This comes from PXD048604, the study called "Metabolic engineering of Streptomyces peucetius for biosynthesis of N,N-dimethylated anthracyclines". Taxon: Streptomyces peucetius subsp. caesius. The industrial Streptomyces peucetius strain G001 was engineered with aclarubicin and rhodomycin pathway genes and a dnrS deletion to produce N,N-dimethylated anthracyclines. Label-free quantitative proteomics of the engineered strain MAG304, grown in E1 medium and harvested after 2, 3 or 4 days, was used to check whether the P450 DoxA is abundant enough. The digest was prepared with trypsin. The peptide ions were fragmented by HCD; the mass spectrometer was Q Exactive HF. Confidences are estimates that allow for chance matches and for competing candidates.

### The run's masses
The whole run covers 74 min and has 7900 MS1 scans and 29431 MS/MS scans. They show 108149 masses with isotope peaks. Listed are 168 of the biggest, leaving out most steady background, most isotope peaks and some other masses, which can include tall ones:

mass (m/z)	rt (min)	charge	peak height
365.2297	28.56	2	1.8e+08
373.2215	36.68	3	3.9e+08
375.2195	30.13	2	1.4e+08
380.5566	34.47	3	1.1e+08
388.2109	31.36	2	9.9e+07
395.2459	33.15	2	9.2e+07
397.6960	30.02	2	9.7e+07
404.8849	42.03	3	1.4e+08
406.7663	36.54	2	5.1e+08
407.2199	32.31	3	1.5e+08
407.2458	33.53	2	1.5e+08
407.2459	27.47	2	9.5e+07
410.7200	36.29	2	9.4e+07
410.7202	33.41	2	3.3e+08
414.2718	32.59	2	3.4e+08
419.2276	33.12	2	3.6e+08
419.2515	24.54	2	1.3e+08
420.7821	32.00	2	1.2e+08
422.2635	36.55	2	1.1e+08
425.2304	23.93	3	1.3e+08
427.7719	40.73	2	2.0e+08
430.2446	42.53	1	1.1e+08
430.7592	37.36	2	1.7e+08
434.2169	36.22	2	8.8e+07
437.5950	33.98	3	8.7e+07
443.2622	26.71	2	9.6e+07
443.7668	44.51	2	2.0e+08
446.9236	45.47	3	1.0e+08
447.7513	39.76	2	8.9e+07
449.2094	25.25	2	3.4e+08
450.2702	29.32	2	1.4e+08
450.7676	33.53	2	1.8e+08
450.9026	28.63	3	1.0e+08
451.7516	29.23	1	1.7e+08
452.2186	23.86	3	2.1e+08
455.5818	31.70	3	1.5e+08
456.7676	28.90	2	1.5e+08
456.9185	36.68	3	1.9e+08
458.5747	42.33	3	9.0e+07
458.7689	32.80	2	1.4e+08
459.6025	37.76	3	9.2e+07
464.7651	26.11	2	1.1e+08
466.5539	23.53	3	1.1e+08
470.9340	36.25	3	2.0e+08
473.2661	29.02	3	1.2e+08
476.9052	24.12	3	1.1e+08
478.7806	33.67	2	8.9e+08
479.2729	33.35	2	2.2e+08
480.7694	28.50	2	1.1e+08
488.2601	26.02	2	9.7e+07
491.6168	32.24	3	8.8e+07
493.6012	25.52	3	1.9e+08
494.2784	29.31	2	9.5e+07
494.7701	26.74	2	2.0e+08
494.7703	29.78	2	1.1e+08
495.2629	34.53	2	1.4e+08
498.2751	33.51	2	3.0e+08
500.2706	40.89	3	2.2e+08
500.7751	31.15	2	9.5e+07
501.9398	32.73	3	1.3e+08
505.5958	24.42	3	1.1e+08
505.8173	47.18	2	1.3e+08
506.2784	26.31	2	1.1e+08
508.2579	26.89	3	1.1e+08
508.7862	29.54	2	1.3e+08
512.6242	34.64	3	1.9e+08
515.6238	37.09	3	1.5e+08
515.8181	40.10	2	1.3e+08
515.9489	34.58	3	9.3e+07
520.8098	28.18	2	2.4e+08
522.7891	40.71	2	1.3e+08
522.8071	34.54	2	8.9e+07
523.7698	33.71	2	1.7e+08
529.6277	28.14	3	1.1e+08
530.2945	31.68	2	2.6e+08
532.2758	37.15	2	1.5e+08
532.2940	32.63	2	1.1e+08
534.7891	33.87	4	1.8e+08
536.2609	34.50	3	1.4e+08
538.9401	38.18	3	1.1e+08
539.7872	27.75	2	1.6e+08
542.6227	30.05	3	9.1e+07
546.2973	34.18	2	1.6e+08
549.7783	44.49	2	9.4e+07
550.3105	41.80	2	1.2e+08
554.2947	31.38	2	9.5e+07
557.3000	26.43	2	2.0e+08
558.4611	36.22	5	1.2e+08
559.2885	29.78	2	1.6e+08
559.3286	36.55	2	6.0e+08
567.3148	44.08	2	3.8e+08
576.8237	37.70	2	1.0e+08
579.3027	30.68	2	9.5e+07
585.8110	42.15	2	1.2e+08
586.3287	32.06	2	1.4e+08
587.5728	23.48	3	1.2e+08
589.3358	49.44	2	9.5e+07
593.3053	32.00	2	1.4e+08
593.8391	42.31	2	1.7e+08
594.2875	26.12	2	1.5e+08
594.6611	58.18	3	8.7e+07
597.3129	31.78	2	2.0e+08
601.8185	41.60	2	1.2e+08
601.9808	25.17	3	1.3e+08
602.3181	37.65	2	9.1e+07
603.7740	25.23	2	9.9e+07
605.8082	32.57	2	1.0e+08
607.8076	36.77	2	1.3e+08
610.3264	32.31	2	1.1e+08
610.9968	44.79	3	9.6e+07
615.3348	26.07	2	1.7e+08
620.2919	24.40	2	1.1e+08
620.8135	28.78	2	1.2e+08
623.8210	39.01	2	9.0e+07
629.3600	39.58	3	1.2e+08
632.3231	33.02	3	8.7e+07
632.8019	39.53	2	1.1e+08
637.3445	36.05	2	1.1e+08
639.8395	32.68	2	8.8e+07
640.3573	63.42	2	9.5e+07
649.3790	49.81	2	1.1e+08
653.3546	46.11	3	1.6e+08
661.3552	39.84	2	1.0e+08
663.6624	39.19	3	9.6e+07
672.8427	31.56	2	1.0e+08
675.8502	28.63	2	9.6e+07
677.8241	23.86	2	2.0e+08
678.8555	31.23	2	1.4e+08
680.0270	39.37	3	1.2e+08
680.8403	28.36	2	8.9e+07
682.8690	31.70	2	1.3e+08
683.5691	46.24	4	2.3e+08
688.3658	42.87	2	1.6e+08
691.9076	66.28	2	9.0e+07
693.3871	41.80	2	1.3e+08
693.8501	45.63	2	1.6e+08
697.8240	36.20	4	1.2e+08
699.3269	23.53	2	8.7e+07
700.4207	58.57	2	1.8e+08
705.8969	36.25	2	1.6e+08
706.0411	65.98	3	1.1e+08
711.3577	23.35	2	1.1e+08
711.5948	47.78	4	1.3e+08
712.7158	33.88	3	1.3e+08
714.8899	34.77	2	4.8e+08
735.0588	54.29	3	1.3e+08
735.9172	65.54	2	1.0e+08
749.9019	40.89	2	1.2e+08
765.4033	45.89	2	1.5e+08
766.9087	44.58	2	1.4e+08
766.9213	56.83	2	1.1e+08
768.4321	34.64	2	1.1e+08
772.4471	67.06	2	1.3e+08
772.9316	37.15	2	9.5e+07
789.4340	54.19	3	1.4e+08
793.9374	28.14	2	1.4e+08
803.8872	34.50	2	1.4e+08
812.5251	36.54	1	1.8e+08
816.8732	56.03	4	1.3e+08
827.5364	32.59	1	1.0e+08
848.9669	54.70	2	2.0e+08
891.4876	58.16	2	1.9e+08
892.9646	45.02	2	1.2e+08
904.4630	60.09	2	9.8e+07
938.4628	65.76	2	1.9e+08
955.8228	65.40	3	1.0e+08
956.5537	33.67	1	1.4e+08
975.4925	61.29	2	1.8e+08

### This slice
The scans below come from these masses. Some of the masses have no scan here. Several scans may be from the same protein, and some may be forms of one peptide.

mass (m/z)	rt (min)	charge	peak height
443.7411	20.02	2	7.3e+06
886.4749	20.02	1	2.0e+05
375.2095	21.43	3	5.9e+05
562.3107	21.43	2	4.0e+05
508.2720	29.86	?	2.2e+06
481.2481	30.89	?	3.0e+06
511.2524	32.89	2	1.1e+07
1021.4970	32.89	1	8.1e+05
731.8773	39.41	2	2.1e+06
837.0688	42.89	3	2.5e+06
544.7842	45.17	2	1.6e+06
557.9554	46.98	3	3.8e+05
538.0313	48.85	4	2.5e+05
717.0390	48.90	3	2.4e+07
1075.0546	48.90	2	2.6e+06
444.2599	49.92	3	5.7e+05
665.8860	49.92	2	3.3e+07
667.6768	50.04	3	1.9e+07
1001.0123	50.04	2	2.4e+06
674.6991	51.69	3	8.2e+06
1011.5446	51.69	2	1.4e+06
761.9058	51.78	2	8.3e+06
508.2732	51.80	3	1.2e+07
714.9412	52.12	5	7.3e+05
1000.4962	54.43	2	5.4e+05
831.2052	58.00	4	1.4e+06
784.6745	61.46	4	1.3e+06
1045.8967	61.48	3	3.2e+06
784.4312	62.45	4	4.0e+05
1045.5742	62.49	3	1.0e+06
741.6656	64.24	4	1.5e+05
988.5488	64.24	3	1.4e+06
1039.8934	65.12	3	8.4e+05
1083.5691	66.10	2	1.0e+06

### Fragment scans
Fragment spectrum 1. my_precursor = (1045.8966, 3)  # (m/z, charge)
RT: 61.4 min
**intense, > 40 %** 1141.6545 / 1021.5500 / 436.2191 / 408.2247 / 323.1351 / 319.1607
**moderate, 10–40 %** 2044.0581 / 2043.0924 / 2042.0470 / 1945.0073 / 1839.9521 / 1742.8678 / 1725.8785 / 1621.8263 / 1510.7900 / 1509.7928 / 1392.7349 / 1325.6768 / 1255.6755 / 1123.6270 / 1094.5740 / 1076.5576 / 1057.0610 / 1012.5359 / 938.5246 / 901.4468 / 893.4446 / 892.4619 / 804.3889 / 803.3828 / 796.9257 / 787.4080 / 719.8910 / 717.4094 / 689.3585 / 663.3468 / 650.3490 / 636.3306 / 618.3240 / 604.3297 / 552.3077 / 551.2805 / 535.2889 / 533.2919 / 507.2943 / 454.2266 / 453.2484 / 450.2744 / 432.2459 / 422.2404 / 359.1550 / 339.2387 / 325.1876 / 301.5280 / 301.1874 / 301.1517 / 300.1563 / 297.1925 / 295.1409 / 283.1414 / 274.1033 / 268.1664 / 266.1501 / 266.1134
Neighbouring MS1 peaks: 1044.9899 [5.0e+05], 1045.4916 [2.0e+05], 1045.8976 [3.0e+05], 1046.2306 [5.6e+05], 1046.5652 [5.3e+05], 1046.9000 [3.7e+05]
Peptide: QGPGLVTAADIAPPAGVEVHNPDLVLATLN(+0.98)GK
Estimated confidence: 0.80
Alternatives: other (0.20)
From: DNA-directed RNA polymerase subunit alpha (rpoA, A0ABY6IA33), if the peptide is right
Interpreted peaks: 319.16 = y(3); 432.25 = y(4); 533.29 = y(5); 604.33 = y(6); 717.41 = y(7); 1141.65 = y(11); 1255.68 = y(12); 1392.73 = y(13); 1945.01 = y(19); 1021.55 = y(20)²⁺; 1057.06 = y(21)²⁺; 283.14 = b(3); 453.25 = b(5); 552.31 = b(6); 1094.57 = b(12); 301.15 = y(3)-H2O; 1123.63 = y(11)-H2O; 1012.54 = y(20)-H2O²⁺; 266.11 = b(3)-NH3; 323.14 = b(4)-NH3; 436.22 = b(5)-NH3; 535.29 = b(6)-NH3; 636.33 = b(7)-NH3; 892.46 = b(10)-H2O; 893.44 = b(10)-NH3; 1076.56 = b(12)-H2O; 266.15 = int APP; 268.17 = int PGL; 300.16 = int ADI; 325.19 = int GPGL; 359.16 = int TAAD; 422.24 = int PPAGV; 454.23 = int PAGVE; 551.28 = int PPAGVE

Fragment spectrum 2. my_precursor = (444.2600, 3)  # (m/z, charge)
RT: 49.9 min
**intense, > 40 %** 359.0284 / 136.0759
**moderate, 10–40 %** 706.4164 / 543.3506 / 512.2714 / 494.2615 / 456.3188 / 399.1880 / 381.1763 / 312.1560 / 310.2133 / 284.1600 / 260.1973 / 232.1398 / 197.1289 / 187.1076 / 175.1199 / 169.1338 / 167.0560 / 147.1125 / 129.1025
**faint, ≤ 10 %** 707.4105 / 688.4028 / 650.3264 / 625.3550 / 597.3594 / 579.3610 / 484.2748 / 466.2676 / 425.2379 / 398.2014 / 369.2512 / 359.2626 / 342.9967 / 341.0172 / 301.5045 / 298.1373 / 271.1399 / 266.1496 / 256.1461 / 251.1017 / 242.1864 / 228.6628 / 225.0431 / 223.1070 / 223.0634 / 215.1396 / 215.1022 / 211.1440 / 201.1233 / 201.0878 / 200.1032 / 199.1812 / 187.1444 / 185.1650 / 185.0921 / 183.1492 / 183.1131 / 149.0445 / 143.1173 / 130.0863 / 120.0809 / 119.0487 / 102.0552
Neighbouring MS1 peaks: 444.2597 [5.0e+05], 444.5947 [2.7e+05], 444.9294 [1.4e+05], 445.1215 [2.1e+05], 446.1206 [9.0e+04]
Peptide: IPVDSIYSPVLK
Estimated confidence: 0.99
From: DNA-directed RNA polymerase subunit alpha (rpoA, A0ABY6IA33)
Interpreted peaks: 147.11 = y(1); 260.20 = y(2); 359.26 = y(3); 456.32 = y(4); 228.66 = y(4)²⁺; 543.35 = y(5); 706.42 = y(6); 211.14 = b(2); 310.21 = b(3); 425.24 = b(4); 512.27 = b(5); 625.36 = b(6); 129.10 = y(1)-H2O; 130.09 = y(1)-NH3; 242.19 = y(2)-H2O; 688.40 = y(6)-H2O; 494.26 = b(5)-H2O; 183.15 = a(2); 484.27 = a(5); 597.36 = a(6); 266.15 = int SPV-H2O; 284.16 = int SPV; 312.16 = int PVD; 399.19 = int PVDS; 136.08 = imm(Y)

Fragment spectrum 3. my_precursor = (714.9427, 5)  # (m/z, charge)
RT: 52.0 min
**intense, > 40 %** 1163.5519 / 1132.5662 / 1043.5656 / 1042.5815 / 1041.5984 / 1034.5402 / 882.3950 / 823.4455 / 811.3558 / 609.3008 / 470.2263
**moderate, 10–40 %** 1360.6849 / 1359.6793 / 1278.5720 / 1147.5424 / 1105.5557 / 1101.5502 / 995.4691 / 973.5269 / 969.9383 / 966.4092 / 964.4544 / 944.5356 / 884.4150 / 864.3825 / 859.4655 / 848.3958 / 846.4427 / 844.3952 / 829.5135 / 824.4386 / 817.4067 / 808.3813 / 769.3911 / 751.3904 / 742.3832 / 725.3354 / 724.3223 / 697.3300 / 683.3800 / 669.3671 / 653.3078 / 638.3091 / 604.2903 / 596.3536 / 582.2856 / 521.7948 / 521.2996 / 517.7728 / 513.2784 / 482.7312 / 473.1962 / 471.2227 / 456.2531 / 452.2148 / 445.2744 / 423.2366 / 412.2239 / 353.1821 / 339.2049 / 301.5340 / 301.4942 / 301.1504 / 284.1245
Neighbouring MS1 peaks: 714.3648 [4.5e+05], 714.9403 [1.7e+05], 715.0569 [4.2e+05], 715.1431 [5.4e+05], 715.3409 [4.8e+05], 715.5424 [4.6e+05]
Peptide: no peptide assigned

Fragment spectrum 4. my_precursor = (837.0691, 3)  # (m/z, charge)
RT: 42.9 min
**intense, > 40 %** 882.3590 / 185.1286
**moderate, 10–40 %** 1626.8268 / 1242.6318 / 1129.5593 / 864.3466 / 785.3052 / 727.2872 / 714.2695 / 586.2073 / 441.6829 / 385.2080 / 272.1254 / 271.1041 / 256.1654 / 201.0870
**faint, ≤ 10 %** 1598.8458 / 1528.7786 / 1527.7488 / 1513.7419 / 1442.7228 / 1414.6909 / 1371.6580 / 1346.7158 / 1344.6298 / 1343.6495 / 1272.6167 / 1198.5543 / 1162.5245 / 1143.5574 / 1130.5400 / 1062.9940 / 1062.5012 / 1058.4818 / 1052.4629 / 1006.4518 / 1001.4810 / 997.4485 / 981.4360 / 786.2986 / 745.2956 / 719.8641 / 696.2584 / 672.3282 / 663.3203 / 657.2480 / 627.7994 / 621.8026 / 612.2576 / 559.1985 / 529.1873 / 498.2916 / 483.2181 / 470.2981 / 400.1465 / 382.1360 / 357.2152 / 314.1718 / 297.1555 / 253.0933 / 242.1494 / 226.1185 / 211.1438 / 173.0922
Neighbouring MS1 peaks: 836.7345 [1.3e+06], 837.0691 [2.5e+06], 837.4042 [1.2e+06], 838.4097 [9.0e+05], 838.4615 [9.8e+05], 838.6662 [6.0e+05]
Peptide: no reliable match

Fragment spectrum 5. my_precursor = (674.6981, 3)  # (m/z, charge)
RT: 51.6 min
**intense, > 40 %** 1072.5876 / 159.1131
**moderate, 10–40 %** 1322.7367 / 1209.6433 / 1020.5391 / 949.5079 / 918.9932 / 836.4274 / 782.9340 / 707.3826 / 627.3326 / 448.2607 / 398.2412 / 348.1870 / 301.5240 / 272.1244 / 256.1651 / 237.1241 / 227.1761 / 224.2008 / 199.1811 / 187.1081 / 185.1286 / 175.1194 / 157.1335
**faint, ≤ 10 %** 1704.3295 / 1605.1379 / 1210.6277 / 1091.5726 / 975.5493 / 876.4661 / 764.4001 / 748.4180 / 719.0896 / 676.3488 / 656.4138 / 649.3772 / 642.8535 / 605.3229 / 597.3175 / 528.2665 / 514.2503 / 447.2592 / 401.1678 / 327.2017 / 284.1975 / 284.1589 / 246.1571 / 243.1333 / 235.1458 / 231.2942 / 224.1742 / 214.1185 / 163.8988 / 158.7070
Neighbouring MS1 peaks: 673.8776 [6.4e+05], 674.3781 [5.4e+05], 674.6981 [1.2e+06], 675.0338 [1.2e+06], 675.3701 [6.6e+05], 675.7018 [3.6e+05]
Peptide: SVDGVEILHPVQANAVFAR
Estimated confidence: 0.99
Interpreted peaks: 175.12 = y(1); 246.16 = y(2); 748.42 = y(7); 876.47 = y(8); 975.55 = y(9); 1072.59 = y(10); 1209.64 = y(11); 605.32 = y(11)²⁺; 1322.74 = y(12); 782.93 = y(14)²⁺; 187.11 = b(2); 159.11 = a(2); 199.18 = int IL-CO; 227.18 = int IL; 243.13 = int EI; 272.12 = int VDG; 401.17 = int DGVE
Apparently also in the isolation window: ALAAALEGASFAVR [z=2] - 185.13 = b(2); 256.17 = b(3); 327.20 = b(4); 398.24 = b(5); 707.38 = y(7); 836.43 = y(8); 949.51 = y(9)

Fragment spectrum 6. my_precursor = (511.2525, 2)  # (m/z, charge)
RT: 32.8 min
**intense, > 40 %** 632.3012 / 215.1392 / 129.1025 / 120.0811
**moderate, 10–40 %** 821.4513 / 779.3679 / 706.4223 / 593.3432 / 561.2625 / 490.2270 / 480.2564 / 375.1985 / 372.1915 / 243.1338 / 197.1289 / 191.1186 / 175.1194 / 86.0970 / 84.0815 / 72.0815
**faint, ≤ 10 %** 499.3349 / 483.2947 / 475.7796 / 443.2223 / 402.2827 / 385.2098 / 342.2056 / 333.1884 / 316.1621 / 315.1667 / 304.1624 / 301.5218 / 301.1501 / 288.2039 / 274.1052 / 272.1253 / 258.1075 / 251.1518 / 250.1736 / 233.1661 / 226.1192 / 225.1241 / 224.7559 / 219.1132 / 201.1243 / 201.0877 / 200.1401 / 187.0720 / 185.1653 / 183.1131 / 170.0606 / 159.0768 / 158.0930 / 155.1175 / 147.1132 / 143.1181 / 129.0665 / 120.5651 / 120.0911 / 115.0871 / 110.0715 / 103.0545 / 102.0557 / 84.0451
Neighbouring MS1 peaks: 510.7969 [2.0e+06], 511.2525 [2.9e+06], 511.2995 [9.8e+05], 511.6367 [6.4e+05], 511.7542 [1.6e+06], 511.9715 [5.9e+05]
Peptide: ELFAADAER
Estimated confidence: 0.99
Interpreted peaks: 175.12 = y(1); 304.16 = y(2); 375.20 = y(3); 490.23 = y(4); 561.26 = y(5); 632.30 = y(6); 779.37 = y(7); 243.13 = b(2); 158.09 = y(1)-NH3; 225.12 = b(2)-H2O; 372.19 = b(3)-H2O; 102.06 = a(1); 215.14 = a(2); 159.08 = int AD-CO; 187.07 = int AD; 191.12 = int FA-CO; 201.09 = int AE; 219.11 = int FA; 258.11 = int AAD; 84.05 = imm(E-H2O); 86.10 = imm(L/I); 120.08 = imm(F)
Apparently also in the isolation window: AKDLIFTGR [z=2] - 200.14 = b(2); 315.17 = b(3); 333.19 = y(3); 480.26 = y(4); 593.34 = y(5); 706.42 = y(6); 821.45 = y(7)

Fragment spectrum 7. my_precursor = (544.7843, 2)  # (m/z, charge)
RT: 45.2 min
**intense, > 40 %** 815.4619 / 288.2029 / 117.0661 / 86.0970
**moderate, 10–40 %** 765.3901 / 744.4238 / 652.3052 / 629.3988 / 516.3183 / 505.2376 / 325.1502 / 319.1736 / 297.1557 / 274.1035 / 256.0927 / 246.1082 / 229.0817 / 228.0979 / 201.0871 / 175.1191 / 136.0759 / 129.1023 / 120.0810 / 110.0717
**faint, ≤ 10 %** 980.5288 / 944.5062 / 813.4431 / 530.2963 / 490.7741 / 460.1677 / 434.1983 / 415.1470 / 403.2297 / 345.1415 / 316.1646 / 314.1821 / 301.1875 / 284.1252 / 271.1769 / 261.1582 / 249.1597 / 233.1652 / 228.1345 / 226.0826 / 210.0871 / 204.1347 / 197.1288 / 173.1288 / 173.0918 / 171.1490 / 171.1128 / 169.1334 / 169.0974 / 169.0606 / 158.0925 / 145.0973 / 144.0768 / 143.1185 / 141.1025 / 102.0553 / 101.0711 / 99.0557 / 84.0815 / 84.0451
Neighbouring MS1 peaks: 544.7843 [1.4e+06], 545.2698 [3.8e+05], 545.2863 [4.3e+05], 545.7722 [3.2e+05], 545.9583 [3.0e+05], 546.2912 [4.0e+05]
Peptide: (+57.02)-SEADLLDIR
Estimated confidence: 0.85
Alternatives: other (0.15)
From: DNA-directed RNA polymerase subunit alpha (rpoA, A0ABY6IA33)
Interpreted peaks: 175.12 = y(1); 288.20 = y(2); 403.23 = y(3); 516.32 = y(4); 629.40 = y(5); 744.42 = y(6); 815.46 = y(7); 944.51 = y(8); 274.10 = b(2); 345.14 = b(3); 460.17 = b(4); 158.09 = y(1)-NH3; 271.18 = y(2)-NH3; 256.09 = b(2)-H2O; 117.07 = a(1); 246.11 = a(2); 173.09 = int EA-CO; 201.09 = int EA; 84.05 = imm(E-H2O); 86.10 = imm(L/I); 102.06 = imm(E)

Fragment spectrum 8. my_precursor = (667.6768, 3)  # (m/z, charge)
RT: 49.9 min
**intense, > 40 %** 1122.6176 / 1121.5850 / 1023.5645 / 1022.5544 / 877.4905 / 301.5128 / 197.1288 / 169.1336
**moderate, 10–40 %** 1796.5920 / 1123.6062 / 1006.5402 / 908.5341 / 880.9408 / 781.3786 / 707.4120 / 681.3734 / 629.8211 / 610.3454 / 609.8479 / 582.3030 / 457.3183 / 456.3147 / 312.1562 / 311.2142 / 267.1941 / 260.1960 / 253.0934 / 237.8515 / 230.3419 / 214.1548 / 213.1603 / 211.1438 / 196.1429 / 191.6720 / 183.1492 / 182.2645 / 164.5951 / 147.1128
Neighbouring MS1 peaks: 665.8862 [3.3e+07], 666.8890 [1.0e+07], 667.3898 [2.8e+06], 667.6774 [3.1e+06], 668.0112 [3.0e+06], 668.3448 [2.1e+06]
Peptide: QLVVSSEHDEPVVMYLR
Estimated confidence: 0.90
From: DNA-directed RNA polymerase subunit alpha (rpoA, A0ABY6IA33)
Interpreted peaks: 582.30 = y(4); 681.37 = y(5); 877.49 = y(7); 1006.54 = y(8); 1121.59 = y(9); 629.82 = y(10)²⁺; 781.38 = y(13)²⁺; 214.15 = a(2)

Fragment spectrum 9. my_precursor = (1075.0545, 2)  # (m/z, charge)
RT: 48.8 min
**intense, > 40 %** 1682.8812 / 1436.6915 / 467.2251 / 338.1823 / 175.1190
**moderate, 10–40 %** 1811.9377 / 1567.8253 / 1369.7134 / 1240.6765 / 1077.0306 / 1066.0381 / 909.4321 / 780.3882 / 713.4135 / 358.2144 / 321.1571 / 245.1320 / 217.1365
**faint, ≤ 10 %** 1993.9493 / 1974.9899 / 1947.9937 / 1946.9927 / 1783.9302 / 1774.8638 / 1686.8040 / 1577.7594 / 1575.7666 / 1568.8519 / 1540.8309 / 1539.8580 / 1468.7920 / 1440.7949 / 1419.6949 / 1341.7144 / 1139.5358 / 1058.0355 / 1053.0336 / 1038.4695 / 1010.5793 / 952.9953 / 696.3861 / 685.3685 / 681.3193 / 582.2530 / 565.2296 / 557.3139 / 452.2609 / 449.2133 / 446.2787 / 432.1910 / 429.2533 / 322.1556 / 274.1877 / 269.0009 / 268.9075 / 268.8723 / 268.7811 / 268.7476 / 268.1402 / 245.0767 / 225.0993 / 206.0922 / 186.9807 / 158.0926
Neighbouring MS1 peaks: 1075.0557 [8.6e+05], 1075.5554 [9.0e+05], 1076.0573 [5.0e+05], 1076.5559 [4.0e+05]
Peptide: MLIAQRPSLTEEVVDEYR
Estimated confidence: 0.99
From: DNA-directed RNA polymerase subunit alpha (rpoA, A0ABY6IA33)
Interpreted peaks: 175.12 = y(1); 338.18 = y(2); 467.23 = y(3); 582.25 = y(4); 681.32 = y(5); 780.39 = y(6); 909.43 = y(7); 1038.47 = y(8); 1139.54 = y(9); 1436.69 = y(12); 953.00 = y(16)²⁺; 245.13 = b(2); 358.21 = b(3); 429.25 = b(4); 557.31 = b(5); 713.41 = b(6); 1010.58 = b(9); 1240.68 = b(11); 1369.71 = b(12); 685.37 = b(12)²⁺; 1468.79 = b(13); 1682.88 = b(15); 1811.94 = b(16); 1974.99 = b(17); 158.09 = y(1)-NH3; 321.16 = y(2)-NH3; 449.21 = y(3)-H2O; 565.23 = y(4)-NH3; 1575.77 = y(13)-NH3; 1774.86 = y(15)-NH3; 696.39 = b(6)-NH3; 217.14 = a(2); 1341.71 = a(12); 1440.79 = a(13); 1783.93 = a(16); 1946.99 = a(17); 1066.04 = precursor-H2O²⁺; 245.08 = int DE; 1947.99 = a(17) 13C

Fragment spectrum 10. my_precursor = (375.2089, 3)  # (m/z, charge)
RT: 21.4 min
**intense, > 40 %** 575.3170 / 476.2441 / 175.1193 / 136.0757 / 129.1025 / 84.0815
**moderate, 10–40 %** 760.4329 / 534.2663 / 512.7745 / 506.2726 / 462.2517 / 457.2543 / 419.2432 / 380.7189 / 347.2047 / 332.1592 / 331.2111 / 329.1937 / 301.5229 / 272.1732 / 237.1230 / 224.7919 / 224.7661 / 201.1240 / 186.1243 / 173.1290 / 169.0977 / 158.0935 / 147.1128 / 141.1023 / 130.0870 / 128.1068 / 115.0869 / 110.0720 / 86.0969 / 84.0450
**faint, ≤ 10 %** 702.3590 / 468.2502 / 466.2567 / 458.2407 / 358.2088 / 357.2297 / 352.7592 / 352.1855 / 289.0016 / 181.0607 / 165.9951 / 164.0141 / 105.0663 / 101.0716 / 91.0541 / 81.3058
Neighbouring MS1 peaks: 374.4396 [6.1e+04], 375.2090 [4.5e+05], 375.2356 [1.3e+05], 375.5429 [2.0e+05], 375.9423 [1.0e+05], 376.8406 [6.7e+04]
Peptide: VTYK(+57.02)VEATR
Estimated confidence: 0.90
From: DNA-directed RNA polymerase subunit alpha (rpoA, A0ABY6IA33)
Interpreted peaks: 175.12 = y(1); 347.20 = y(3); 476.24 = y(4); 575.32 = y(5); 760.43 = y(6); 380.72 = y(6)²⁺; 462.25 = y(7)²⁺; 512.77 = y(8)²⁺; 201.12 = b(2); 158.09 = y(1)-NH3; 329.19 = y(3)-H2O; 458.24 = y(4)-H2O; 173.13 = a(2); 84.05 = imm(E-H2O); 136.08 = imm(Y)

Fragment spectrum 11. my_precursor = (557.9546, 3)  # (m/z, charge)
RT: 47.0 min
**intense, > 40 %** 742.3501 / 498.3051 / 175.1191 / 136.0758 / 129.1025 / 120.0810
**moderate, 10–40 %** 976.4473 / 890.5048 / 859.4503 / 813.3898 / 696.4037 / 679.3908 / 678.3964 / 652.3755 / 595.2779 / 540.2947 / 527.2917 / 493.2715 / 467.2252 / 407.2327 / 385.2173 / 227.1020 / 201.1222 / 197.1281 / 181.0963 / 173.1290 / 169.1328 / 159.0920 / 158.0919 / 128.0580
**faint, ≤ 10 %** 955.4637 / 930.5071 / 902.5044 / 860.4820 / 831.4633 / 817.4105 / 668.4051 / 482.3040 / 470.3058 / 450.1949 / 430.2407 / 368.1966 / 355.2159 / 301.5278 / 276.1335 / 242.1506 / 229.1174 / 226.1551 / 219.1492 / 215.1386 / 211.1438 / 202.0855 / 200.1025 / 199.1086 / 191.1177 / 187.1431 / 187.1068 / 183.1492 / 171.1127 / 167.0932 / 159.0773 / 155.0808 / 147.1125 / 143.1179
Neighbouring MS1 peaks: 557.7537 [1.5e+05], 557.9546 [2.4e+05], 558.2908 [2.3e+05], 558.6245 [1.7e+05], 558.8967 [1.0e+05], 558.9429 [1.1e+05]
Peptide: RVD(+14.02)LPTYAFQYER
Estimated confidence: 0.65
Alternatives: R(+14.02)VDLPTYAFQYER (0.25)
Interpreted peaks, taking the likeliest candidate: 175.12 = y(1); 467.23 = y(3); 595.28 = y(4); 742.35 = y(5); 813.39 = y(6); 976.45 = y(7); 385.22 = b(3); 498.31 = b(4); 696.40 = b(6); 430.24 = b(7)²⁺; 930.51 = b(8); 158.09 = y(1)-NH3; 450.19 = y(3)-NH3; 120.08 = b(2)-NH3²⁺; 368.20 = b(3)-NH3; 678.40 = b(6)-H2O; 679.39 = b(6)-NH3; 470.31 = a(4); 668.41 = a(6); 902.50 = a(8); 171.11 = int PT-CO; 181.10 = int PT-H2O; 183.15 = int LP-CO; 199.11 = int PT; 201.12 = int VD(+14.02)-CO; 211.14 = int LP; 229.12 = int VD(+14.02); 276.13 = int FQ; 136.08 = imm(Y)

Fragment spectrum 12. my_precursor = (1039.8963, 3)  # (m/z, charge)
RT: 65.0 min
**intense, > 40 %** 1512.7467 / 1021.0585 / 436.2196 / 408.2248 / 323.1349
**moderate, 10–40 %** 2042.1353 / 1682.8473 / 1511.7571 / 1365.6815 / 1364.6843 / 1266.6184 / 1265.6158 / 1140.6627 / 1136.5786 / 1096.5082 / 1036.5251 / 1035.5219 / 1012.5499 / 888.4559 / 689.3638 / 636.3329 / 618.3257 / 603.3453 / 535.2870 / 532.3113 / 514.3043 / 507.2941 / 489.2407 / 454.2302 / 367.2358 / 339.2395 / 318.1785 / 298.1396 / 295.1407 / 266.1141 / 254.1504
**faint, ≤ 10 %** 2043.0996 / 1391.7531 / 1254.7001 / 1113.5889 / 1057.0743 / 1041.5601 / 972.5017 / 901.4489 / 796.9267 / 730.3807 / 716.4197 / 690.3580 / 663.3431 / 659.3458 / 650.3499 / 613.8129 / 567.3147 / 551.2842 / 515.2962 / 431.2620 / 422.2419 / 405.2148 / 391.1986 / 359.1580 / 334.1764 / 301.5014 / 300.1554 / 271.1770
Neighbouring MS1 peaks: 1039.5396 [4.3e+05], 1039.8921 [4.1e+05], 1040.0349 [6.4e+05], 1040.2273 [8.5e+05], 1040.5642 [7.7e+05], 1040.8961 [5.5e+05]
Peptide: (-17.03)-QGPGLVTAADIAPPAGVEVHNPDLVLATLNGK
Estimated confidence: 0.90
From: DNA-directed RNA polymerase subunit alpha (rpoA, A0ABY6IA33)
Interpreted peaks: 318.18 = y(3); 431.26 = y(4); 532.31 = y(5); 603.35 = y(6); 1140.66 = y(11); 1254.70 = y(12); 1391.75 = y(13); 1021.06 = y(20)²⁺; 266.11 = b(3); 323.13 = b(4); 436.22 = b(5); 535.29 = b(6); 636.33 = b(7); 514.30 = y(5)-H2O; 1012.55 = y(20)-NH3²⁺; 618.33 = b(7)-H2O; 689.36 = b(8)-H2O; 295.14 = a(4); 408.22 = a(5); 507.29 = a(6); 300.16 = int ADI; 359.16 = int TAAD; 367.24 = int PGLV; 422.24 = int PPAGV; 454.23 = int PAGVE; 551.28 = int PPAGVE

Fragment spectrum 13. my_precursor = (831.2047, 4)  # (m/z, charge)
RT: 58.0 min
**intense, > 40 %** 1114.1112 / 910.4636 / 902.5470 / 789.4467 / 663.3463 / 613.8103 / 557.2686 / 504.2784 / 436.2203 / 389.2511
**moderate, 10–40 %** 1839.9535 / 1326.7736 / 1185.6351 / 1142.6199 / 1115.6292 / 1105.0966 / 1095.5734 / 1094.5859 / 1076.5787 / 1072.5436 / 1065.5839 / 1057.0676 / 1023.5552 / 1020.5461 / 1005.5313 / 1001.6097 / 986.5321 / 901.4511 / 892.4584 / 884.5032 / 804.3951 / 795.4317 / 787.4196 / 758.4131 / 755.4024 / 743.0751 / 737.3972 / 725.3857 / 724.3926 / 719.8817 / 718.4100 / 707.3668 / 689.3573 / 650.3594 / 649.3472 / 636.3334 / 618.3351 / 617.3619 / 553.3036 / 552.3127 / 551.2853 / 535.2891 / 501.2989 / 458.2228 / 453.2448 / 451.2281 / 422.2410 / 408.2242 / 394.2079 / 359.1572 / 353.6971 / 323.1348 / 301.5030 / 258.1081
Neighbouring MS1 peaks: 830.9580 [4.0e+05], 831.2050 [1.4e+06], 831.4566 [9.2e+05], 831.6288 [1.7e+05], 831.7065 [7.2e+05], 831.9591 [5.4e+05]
Peptide: QGPGLVTAADIAPPAGVEVHNPDLVLATLN(+0.98)GKGK as its M+1 isotope
Estimated confidence: 0.90
From: DNA-directed RNA polymerase subunit alpha (rpoA, A0ABY6IA33)
Interpreted peaks: 389.25 = y(4); 504.28 = y(5); 617.36 = y(6); 718.41 = y(7); 789.45 = y(8); 1001.61 = y(10); 501.30 = y(10)²⁺; 1326.77 = y(13); 1065.58 = y(21)²⁺; 1114.11 = y(22)²⁺; 743.08 = y(22)³⁺; 453.24 = b(5); 552.31 = b(6); 724.39 = b(8); 795.43 = b(9); 910.46 = b(10); 1023.56 = b(11); 1094.59 = b(12); 1057.07 = y(21)-NH3²⁺; 1105.10 = y(22)-H2O²⁺; 323.13 = b(4)-NH3; 436.22 = b(5)-NH3; 535.29 = b(6)-NH3; 636.33 = b(7)-NH3; 707.37 = b(8)-NH3; 892.46 = b(10)-H2O; 1005.53 = b(11)-H2O; 1076.58 = b(12)-H2O; 258.11 = int AAD; 359.16 = int TAAD; 422.24 = int PPAGV; 551.29 = int PPAGVE

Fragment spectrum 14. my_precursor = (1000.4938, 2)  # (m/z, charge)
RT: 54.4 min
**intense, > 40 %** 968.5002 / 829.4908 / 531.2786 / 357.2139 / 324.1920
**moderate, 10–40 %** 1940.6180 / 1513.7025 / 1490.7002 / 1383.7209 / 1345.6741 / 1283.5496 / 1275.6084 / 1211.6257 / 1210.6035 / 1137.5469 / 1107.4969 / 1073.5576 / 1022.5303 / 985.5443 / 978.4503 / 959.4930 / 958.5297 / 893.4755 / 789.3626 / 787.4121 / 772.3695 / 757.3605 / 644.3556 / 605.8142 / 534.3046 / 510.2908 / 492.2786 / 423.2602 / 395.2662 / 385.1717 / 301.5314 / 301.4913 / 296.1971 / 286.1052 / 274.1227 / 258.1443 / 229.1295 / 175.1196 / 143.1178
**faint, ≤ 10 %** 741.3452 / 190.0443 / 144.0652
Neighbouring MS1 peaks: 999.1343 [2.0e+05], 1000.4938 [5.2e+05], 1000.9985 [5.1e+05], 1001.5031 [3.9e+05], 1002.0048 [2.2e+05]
Peptide: (-17.03)-QLVVSSEHDEPVVM(+15.99)YLR
Estimated confidence: 0.90
From: DNA-directed RNA polymerase subunit alpha (rpoA, A0ABY6IA33)
Interpreted peaks: 175.12 = y(1); 893.48 = y(7); 1022.53 = y(8); 1137.55 = y(9); 1490.70 = y(12); 789.36 = y(13)²⁺; 324.19 = b(3); 423.26 = b(4); 510.29 = b(5); 978.45 = b(9); 1107.50 = b(10); 534.30 = y(4)-CH4SO; 829.49 = y(7)-CH4SO; 958.53 = y(8)-CH4SO; 1073.56 = y(9)-CH4SO; 757.36 = y(13)-CH4SO²⁺; 492.28 = b(5)-H2O; 296.20 = a(3); 395.27 = a(4)

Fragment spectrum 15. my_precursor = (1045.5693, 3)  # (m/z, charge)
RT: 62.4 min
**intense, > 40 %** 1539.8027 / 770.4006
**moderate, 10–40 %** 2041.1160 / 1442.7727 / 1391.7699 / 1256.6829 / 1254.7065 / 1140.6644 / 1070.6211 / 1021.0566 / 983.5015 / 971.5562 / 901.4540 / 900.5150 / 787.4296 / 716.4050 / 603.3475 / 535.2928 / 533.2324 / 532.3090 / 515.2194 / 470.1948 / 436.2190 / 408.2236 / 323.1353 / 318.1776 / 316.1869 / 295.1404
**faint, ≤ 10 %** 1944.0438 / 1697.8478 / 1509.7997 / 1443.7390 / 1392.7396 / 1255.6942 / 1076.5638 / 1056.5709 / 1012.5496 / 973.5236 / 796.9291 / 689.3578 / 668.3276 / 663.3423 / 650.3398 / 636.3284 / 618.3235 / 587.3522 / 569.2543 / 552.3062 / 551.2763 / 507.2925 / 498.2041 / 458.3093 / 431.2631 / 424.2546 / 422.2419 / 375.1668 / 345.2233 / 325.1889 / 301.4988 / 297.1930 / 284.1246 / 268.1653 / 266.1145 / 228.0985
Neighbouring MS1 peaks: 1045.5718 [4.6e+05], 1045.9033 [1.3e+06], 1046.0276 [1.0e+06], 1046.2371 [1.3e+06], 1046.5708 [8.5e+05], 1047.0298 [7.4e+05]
Relative to scan 12, the neutral mass is about 17.02 Da heavier. The peaks in common include scan 12's y(3), y(4), y(5), y(6), y(11), y(12), y(13) and y(20)²⁺. Shifted by that mass: that scan's b(6) to 552.31.
Peptide: QGPGLVTAADIAPPAGVEVHNPDLVLATLNGK
Estimated confidence: 0.90
From: DNA-directed RNA polymerase subunit alpha (rpoA, A0ABY6IA33)
Interpreted peaks: 318.18 = y(3); 431.26 = y(4); 532.31 = y(5); 603.35 = y(6); 1140.66 = y(11); 1254.71 = y(12); 1391.77 = y(13); 1944.04 = y(19); 2041.12 = y(20); 1021.06 = y(20)²⁺; 1056.57 = y(21)²⁺; 552.31 = b(6); 1012.55 = y(20)-NH3²⁺; 266.11 = b(3)-NH3; 323.14 = b(4)-NH3; 436.22 = b(5)-NH3; 535.29 = b(6)-NH3; 636.33 = b(7)-NH3; 1076.56 = b(12)-H2O; 268.17 = int PGL; 325.19 = int GPGL; 422.24 = int PPAGV

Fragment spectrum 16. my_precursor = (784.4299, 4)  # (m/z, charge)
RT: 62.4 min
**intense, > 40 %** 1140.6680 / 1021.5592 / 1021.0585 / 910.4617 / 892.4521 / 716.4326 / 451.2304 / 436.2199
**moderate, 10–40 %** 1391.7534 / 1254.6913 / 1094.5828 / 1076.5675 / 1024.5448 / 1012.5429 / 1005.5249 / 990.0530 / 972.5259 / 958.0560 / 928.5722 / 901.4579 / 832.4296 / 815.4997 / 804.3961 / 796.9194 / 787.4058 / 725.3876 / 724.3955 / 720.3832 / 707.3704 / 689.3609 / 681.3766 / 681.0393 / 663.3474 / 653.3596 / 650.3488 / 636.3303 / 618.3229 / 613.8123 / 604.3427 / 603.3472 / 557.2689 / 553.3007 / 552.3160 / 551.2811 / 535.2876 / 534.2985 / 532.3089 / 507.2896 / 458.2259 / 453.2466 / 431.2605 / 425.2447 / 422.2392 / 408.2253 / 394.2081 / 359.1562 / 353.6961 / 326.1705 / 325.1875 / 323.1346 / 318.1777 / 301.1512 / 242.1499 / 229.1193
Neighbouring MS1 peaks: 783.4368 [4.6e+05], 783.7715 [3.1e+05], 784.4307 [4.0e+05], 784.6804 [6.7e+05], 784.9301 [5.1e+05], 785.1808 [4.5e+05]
The same neutral mass as scan 15, in a different charge state and at about the same time. The peaks in common include that scan's y(3), y(4), y(5), y(6), y(11), y(12), y(13) and y(20)²⁺.
Peptide: QGPGLVTAADIAPPAGVEVHNPDLVLATLNGK
Estimated confidence: 0.99
From: DNA-directed RNA polymerase subunit alpha (rpoA, A0ABY6IA33)
Interpreted peaks: 318.18 = y(3); 431.26 = y(4); 532.31 = y(5); 603.35 = y(6); 716.43 = y(7); 815.50 = y(8); 928.57 = y(9); 1140.67 = y(11); 1254.69 = y(12); 1391.75 = y(13); 972.53 = y(19)²⁺; 1021.06 = y(20)²⁺; 681.04 = y(20)³⁺; 453.25 = b(5); 552.32 = b(6); 653.36 = b(7); 724.40 = b(8); 910.46 = b(10); 1094.58 = b(12); 301.15 = y(3)-NH3; 1012.54 = y(20)-NH3²⁺; 323.13 = b(4)-NH3; 436.22 = b(5)-NH3; 534.30 = b(6)-H2O; 535.29 = b(6)-NH3; 636.33 = b(7)-NH3; 707.37 = b(8)-NH3; 892.45 = b(10)-H2O; 1005.52 = b(11)-H2O; 1076.57 = b(12)-H2O; 229.12 = int DI; 325.19 = int GPGL; 326.17 = int PDL; 359.16 = int TAAD; 422.24 = int PPAGV; 551.28 = int PPAGVE; 553.30 = int PAGVEV; 681.38 = y(20)³⁺ 13C; 1021.56 = y(20)²⁺ 13C

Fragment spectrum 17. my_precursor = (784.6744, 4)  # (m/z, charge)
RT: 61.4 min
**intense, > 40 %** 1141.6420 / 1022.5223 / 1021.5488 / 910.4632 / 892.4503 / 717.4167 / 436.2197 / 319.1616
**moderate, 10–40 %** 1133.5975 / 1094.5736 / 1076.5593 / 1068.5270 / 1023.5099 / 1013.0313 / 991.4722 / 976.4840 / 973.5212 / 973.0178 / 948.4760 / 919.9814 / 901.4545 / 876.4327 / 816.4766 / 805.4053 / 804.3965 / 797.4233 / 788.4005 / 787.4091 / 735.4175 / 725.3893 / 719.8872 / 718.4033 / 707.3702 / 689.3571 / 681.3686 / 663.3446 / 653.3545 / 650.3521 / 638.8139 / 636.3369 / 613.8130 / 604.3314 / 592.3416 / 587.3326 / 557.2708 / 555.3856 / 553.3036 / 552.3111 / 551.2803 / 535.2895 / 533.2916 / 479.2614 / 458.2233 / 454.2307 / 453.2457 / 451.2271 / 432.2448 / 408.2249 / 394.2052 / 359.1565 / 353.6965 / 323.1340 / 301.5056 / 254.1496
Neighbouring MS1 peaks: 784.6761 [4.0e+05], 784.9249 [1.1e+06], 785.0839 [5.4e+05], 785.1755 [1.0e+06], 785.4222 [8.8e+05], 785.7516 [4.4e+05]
Against scan 16, this peptide measures about 0.98 Da heavier. Shared peaks include that scan's b(5), b(6), b(7), b(10) and b(12). Shifted by that mass: that scan's y(3) to 319.16, y(4) to 432.24, y(5) to 533.29, y(6) to 604.33, y(7) to 717.42.
Peptide: QGPGLVTAADIAPPAGVEVHNPDLVLATLN(+0.98)GK
Estimated confidence: 0.85
Alternatives: other (0.15)
From: DNA-directed RNA polymerase subunit alpha (rpoA, A0ABY6IA33)
Interpreted peaks: 319.16 = y(3); 432.24 = y(4); 533.29 = y(5); 604.33 = y(6); 717.42 = y(7); 816.48 = y(8); 1141.64 = y(11); 973.02 = y(19)²⁺; 1021.55 = y(20)²⁺; 681.37 = y(20)³⁺; 453.25 = b(5); 552.31 = b(6); 653.35 = b(7); 910.46 = b(10); 1094.57 = b(12); 1013.03 = y(20)-NH3²⁺; 323.13 = b(4)-NH3; 436.22 = b(5)-NH3; 535.29 = b(6)-NH3; 636.34 = b(7)-NH3; 707.37 = b(8)-NH3; 892.45 = b(10)-H2O; 1076.56 = b(12)-H2O; 359.16 = int TAAD; 454.23 = int PAGVE; 551.28 = int PPAGVE; 973.52 = y(19)²⁺ 13C

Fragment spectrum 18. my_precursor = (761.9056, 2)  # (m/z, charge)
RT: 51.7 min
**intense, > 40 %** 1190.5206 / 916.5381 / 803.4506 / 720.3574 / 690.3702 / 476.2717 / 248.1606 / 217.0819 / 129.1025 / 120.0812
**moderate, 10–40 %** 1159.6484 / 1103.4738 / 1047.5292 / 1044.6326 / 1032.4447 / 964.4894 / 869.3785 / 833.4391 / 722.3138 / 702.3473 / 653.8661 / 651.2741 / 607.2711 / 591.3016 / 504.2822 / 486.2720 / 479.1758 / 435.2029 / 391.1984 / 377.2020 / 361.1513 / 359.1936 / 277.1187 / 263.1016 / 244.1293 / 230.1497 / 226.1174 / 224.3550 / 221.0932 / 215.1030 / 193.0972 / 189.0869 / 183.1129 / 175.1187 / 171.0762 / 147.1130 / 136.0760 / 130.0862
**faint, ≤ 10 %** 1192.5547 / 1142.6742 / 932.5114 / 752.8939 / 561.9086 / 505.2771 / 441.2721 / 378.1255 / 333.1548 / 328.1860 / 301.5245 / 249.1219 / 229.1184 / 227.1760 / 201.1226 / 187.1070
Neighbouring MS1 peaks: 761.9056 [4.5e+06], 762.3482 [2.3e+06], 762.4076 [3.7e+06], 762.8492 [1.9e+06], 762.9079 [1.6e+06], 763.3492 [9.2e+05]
Peptide: TDFDKLIVDVETK
Estimated confidence: 0.99
From: DNA-directed RNA polymerase subunit alpha (rpoA, A0ABY6IA33)
Interpreted peaks: 147.11 = y(1); 248.16 = y(2); 377.20 = y(3); 476.27 = y(4); 591.30 = y(5); 690.37 = y(6); 803.45 = y(7); 916.54 = y(8); 1044.63 = y(9); 1159.65 = y(10); 653.87 = y(11)²⁺; 217.08 = b(2); 479.18 = b(4); 607.27 = b(5); 720.36 = b(6); 833.44 = b(7); 932.51 = b(8); 1047.53 = b(9); 129.10 = y(1)-H2O; 130.09 = y(1)-NH3; 230.15 = y(2)-H2O; 359.19 = y(3)-H2O; 702.35 = b(6)-H2O; 189.09 = a(2); 752.89 = precursor-H2O²⁺; 187.11 = int VD-CO; 201.12 = int VE-CO; 215.10 = int VD; 227.18 = int LI; 229.12 = int VE; 244.13 = int DK; 263.10 = int DF; 328.19 = int IVD; 391.20 = int FDK; 441.27 = int LIVD; 504.28 = int FDKL; 120.08 = imm(F)
Apparently also in the isolation window: GYISAYFATDMER [z=2] - 175.12 = y(1); 221.09 = b(2); 435.20 = y(3); 651.27 = y(5); 722.31 = y(6); 869.38 = y(7); 1032.44 = y(8); 1190.52 = y(10)

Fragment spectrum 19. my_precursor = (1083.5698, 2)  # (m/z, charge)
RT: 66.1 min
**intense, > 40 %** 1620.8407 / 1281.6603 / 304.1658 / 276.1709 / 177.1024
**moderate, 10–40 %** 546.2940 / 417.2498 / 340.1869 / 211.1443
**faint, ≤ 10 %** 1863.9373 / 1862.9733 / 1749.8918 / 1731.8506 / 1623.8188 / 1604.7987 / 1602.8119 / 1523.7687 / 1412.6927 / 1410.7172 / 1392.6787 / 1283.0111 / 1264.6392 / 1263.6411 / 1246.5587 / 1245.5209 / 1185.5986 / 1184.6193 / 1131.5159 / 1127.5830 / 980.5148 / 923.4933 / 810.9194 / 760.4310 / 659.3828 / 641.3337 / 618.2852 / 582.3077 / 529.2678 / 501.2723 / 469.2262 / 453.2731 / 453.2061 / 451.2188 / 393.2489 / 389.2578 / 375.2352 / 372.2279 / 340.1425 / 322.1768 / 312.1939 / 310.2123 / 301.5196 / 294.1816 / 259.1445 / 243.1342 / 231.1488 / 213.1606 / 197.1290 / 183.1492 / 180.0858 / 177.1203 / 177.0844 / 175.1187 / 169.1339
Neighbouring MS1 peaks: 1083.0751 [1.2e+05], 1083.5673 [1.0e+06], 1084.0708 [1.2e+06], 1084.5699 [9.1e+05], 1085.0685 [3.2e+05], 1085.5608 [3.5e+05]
Peptide: (+57.02)-FVIEPLEPGFGYTLGNSLR
Estimated confidence: 0.70
Alternatives: other (0.30)
From: DNA-directed RNA polymerase subunit alpha (rpoA, A0ABY6IA33), if the peptide is right
Interpreted peaks: 175.12 = y(1); 375.24 = y(3); 659.38 = y(6); 760.43 = y(7); 923.49 = y(8); 980.51 = y(9); 1127.58 = y(10); 1184.62 = y(11); 1281.66 = y(12); 641.33 = y(12)²⁺; 810.92 = y(15)²⁺; 1749.89 = y(16); 1862.97 = y(17); 304.17 = b(2); 417.25 = b(3); 546.29 = b(4); 1620.84 = b(14); 529.27 = y(5)-NH3; 1263.64 = y(12)-H2O; 1264.64 = y(12)-NH3; 1392.68 = y(13)-H2O; 1602.81 = b(14)-H2O; 177.10 = a(1); 276.17 = a(2); 389.26 = a(3); 183.15 = int PL-CO; 211.14 = int PL; 213.16 = int VI; 243.13 = int IE; 322.18 = int IEP-H2O; 340.19 = int IEP; 453.27 = int IEPL; 469.23 = int EPLE

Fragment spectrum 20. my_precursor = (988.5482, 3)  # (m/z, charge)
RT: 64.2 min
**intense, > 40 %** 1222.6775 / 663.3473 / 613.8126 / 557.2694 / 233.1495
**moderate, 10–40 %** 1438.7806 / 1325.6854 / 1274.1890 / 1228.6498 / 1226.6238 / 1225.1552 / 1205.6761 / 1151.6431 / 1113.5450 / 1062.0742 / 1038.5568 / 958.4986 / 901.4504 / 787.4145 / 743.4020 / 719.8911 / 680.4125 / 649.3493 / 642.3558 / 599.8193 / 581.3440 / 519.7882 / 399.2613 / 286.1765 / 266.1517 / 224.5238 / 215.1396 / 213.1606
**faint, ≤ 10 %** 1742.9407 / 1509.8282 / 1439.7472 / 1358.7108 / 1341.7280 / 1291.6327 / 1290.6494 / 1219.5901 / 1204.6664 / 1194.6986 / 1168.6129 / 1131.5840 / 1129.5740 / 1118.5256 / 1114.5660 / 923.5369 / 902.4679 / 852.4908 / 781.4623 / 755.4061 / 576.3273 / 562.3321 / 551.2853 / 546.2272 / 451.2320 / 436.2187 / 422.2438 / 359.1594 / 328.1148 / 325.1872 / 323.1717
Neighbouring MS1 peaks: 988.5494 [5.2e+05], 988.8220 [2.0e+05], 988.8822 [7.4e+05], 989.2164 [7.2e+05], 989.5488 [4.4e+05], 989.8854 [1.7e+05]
Peptide: KQGPGLVTAADIAPPAGVEVHNPDLVLATL
Estimated confidence: 0.90
From: DNA-directed RNA polymerase subunit alpha (rpoA, A0ABY6IA33)
Interpreted peaks: 233.15 = y(2); 581.34 = b(6); 680.41 = b(7); 781.46 = b(8); 852.49 = b(9); 923.54 = b(10); 1038.56 = b(11); 519.79 = b(11)²⁺; 1151.64 = b(12); 576.33 = b(12)²⁺; 1222.68 = b(13); 1062.07 = b(22)²⁺; 1274.19 = b(26)²⁺; 215.14 = y(2)-H2O; 286.18 = y(3)-H2O; 399.26 = y(4)-H2O; 451.23 = b(5)-NH3; 1204.67 = b(13)-H2O; 1205.68 = b(13)-NH3; 266.15 = int APP; 323.17 = int PPAG; 325.19 = int GPGL; 359.16 = int TAAD; 422.24 = int PPAGV; 551.29 = int PPAGVE

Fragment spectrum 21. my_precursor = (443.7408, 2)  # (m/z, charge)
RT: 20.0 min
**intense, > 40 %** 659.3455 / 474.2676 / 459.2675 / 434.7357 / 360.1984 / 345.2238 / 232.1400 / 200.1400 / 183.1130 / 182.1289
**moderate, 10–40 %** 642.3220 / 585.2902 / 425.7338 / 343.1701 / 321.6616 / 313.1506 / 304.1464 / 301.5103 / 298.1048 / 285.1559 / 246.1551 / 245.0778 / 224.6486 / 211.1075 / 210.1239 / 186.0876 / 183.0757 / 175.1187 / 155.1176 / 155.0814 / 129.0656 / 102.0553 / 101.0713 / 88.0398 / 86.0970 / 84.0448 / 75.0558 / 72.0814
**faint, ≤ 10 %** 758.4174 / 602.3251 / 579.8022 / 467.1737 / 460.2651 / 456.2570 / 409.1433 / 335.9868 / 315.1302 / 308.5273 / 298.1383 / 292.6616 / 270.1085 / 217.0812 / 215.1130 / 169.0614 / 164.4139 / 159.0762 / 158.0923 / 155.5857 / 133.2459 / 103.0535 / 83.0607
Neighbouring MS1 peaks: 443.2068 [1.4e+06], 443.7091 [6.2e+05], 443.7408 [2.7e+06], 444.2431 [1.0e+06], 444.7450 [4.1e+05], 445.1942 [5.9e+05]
Peptide: QVGQEIGR
Estimated confidence: 0.99
From: DNA-directed RNA polymerase subunit alpha (rpoA, A0ABY6IA33)
Interpreted peaks: 175.12 = y(1); 232.14 = y(2); 345.22 = y(3); 474.27 = y(4); 602.33 = y(5); 659.35 = y(6); 758.42 = y(7); 285.16 = b(3); 158.09 = y(1)-NH3; 215.11 = y(2)-NH3; 456.26 = y(4)-H2O; 292.66 = y(5)-H2O²⁺; 642.32 = y(6)-NH3; 321.66 = y(6)-NH3²⁺; 210.12 = b(2)-H2O; 211.11 = b(2)-NH3; 101.07 = a(1); 200.14 = a(2); 434.74 = precursor-H2O²⁺; 186.09 = int GQ; 315.13 = int GQE; 72.08 = imm(V); 84.04 = imm(E-H2O); 86.10 = imm(L/I); 102.06 = imm(E)

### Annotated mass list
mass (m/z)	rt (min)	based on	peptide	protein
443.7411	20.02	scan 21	QVGQEIGR	rpoA
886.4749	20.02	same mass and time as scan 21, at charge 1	QVGQEIGR	rpoA
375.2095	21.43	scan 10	VTYK(+57.02)VEATR	rpoA
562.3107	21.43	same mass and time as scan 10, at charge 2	VTYK(+57.02)VEATR	rpoA
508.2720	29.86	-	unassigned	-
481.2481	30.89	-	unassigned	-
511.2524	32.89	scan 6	ELFAADAER	-
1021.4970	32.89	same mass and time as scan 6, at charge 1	ELFAADAER	-
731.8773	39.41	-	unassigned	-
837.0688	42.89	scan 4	unassigned	-
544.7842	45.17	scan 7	(+57.02)-SEADLLDIR	rpoA
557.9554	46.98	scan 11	RVD(+14.02)LPTYAFQYER (site uncertain)	-
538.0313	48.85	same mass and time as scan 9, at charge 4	MLIAQRPSLTEEVVDEYR	rpoA
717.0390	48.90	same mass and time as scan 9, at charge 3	MLIAQRPSLTEEVVDEYR	rpoA
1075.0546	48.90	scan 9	MLIAQRPSLTEEVVDEYR	rpoA
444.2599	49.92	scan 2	IPVDSIYSPVLK	rpoA
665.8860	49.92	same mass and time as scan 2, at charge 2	IPVDSIYSPVLK	rpoA
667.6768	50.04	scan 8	QLVVSSEHDEPVVMYLR	rpoA
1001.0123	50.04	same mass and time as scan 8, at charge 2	QLVVSSEHDEPVVMYLR	rpoA
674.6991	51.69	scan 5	SVDGVEILHPVQANAVFAR	-
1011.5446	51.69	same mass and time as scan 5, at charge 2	SVDGVEILHPVQANAVFAR	-
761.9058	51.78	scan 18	TDFDKLIVDVETK	rpoA
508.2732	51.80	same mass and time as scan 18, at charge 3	TDFDKLIVDVETK	rpoA
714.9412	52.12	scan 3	unassigned	-
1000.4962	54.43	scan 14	(-17.03)-QLVVSSEHDEPVVM(+15.99)YLR	rpoA
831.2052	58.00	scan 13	QGPGLVTAADIAPPAGVEVHNPDLVLATLN(+0.98)GKGK as its M+1 isotope	rpoA
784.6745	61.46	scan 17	QGPGLVTAADIAPPAGVEVHNPDLVLATLN(+0.98)GK	rpoA
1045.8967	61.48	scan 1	QGPGLVTAADIAPPAGVEVHNPDLVLATLN(+0.98)GK (uncertain)	rpoA, if the peptide is right
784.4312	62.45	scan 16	QGPGLVTAADIAPPAGVEVHNPDLVLATLNGK	rpoA
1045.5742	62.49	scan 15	QGPGLVTAADIAPPAGVEVHNPDLVLATLNGK	rpoA
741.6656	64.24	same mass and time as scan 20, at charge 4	KQGPGLVTAADIAPPAGVEVHNPDLVLATL	rpoA
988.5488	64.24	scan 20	KQGPGLVTAADIAPPAGVEVHNPDLVLATL	rpoA
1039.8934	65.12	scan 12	(-17.03)-QGPGLVTAADIAPPAGVEVHNPDLVLATLNGK	rpoA
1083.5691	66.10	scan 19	(+57.02)-FVIEPLEPGFGYTLGNSLR (uncertain)	rpoA, if the peptide is right

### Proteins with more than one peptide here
- Scans 2, 7, 8, 9, 10, 12, 13, 14, 15, 16, 17, 18, 20 and 21: 10 peptides of DNA-directed RNA polymerase subunit alpha (rpoA, A0ABY6IA33). These scans cover residues 1-18, 82-133, 154-182, 187-199 and 279-287 of its 340 residues. Scans 1 and 19 may belong here too.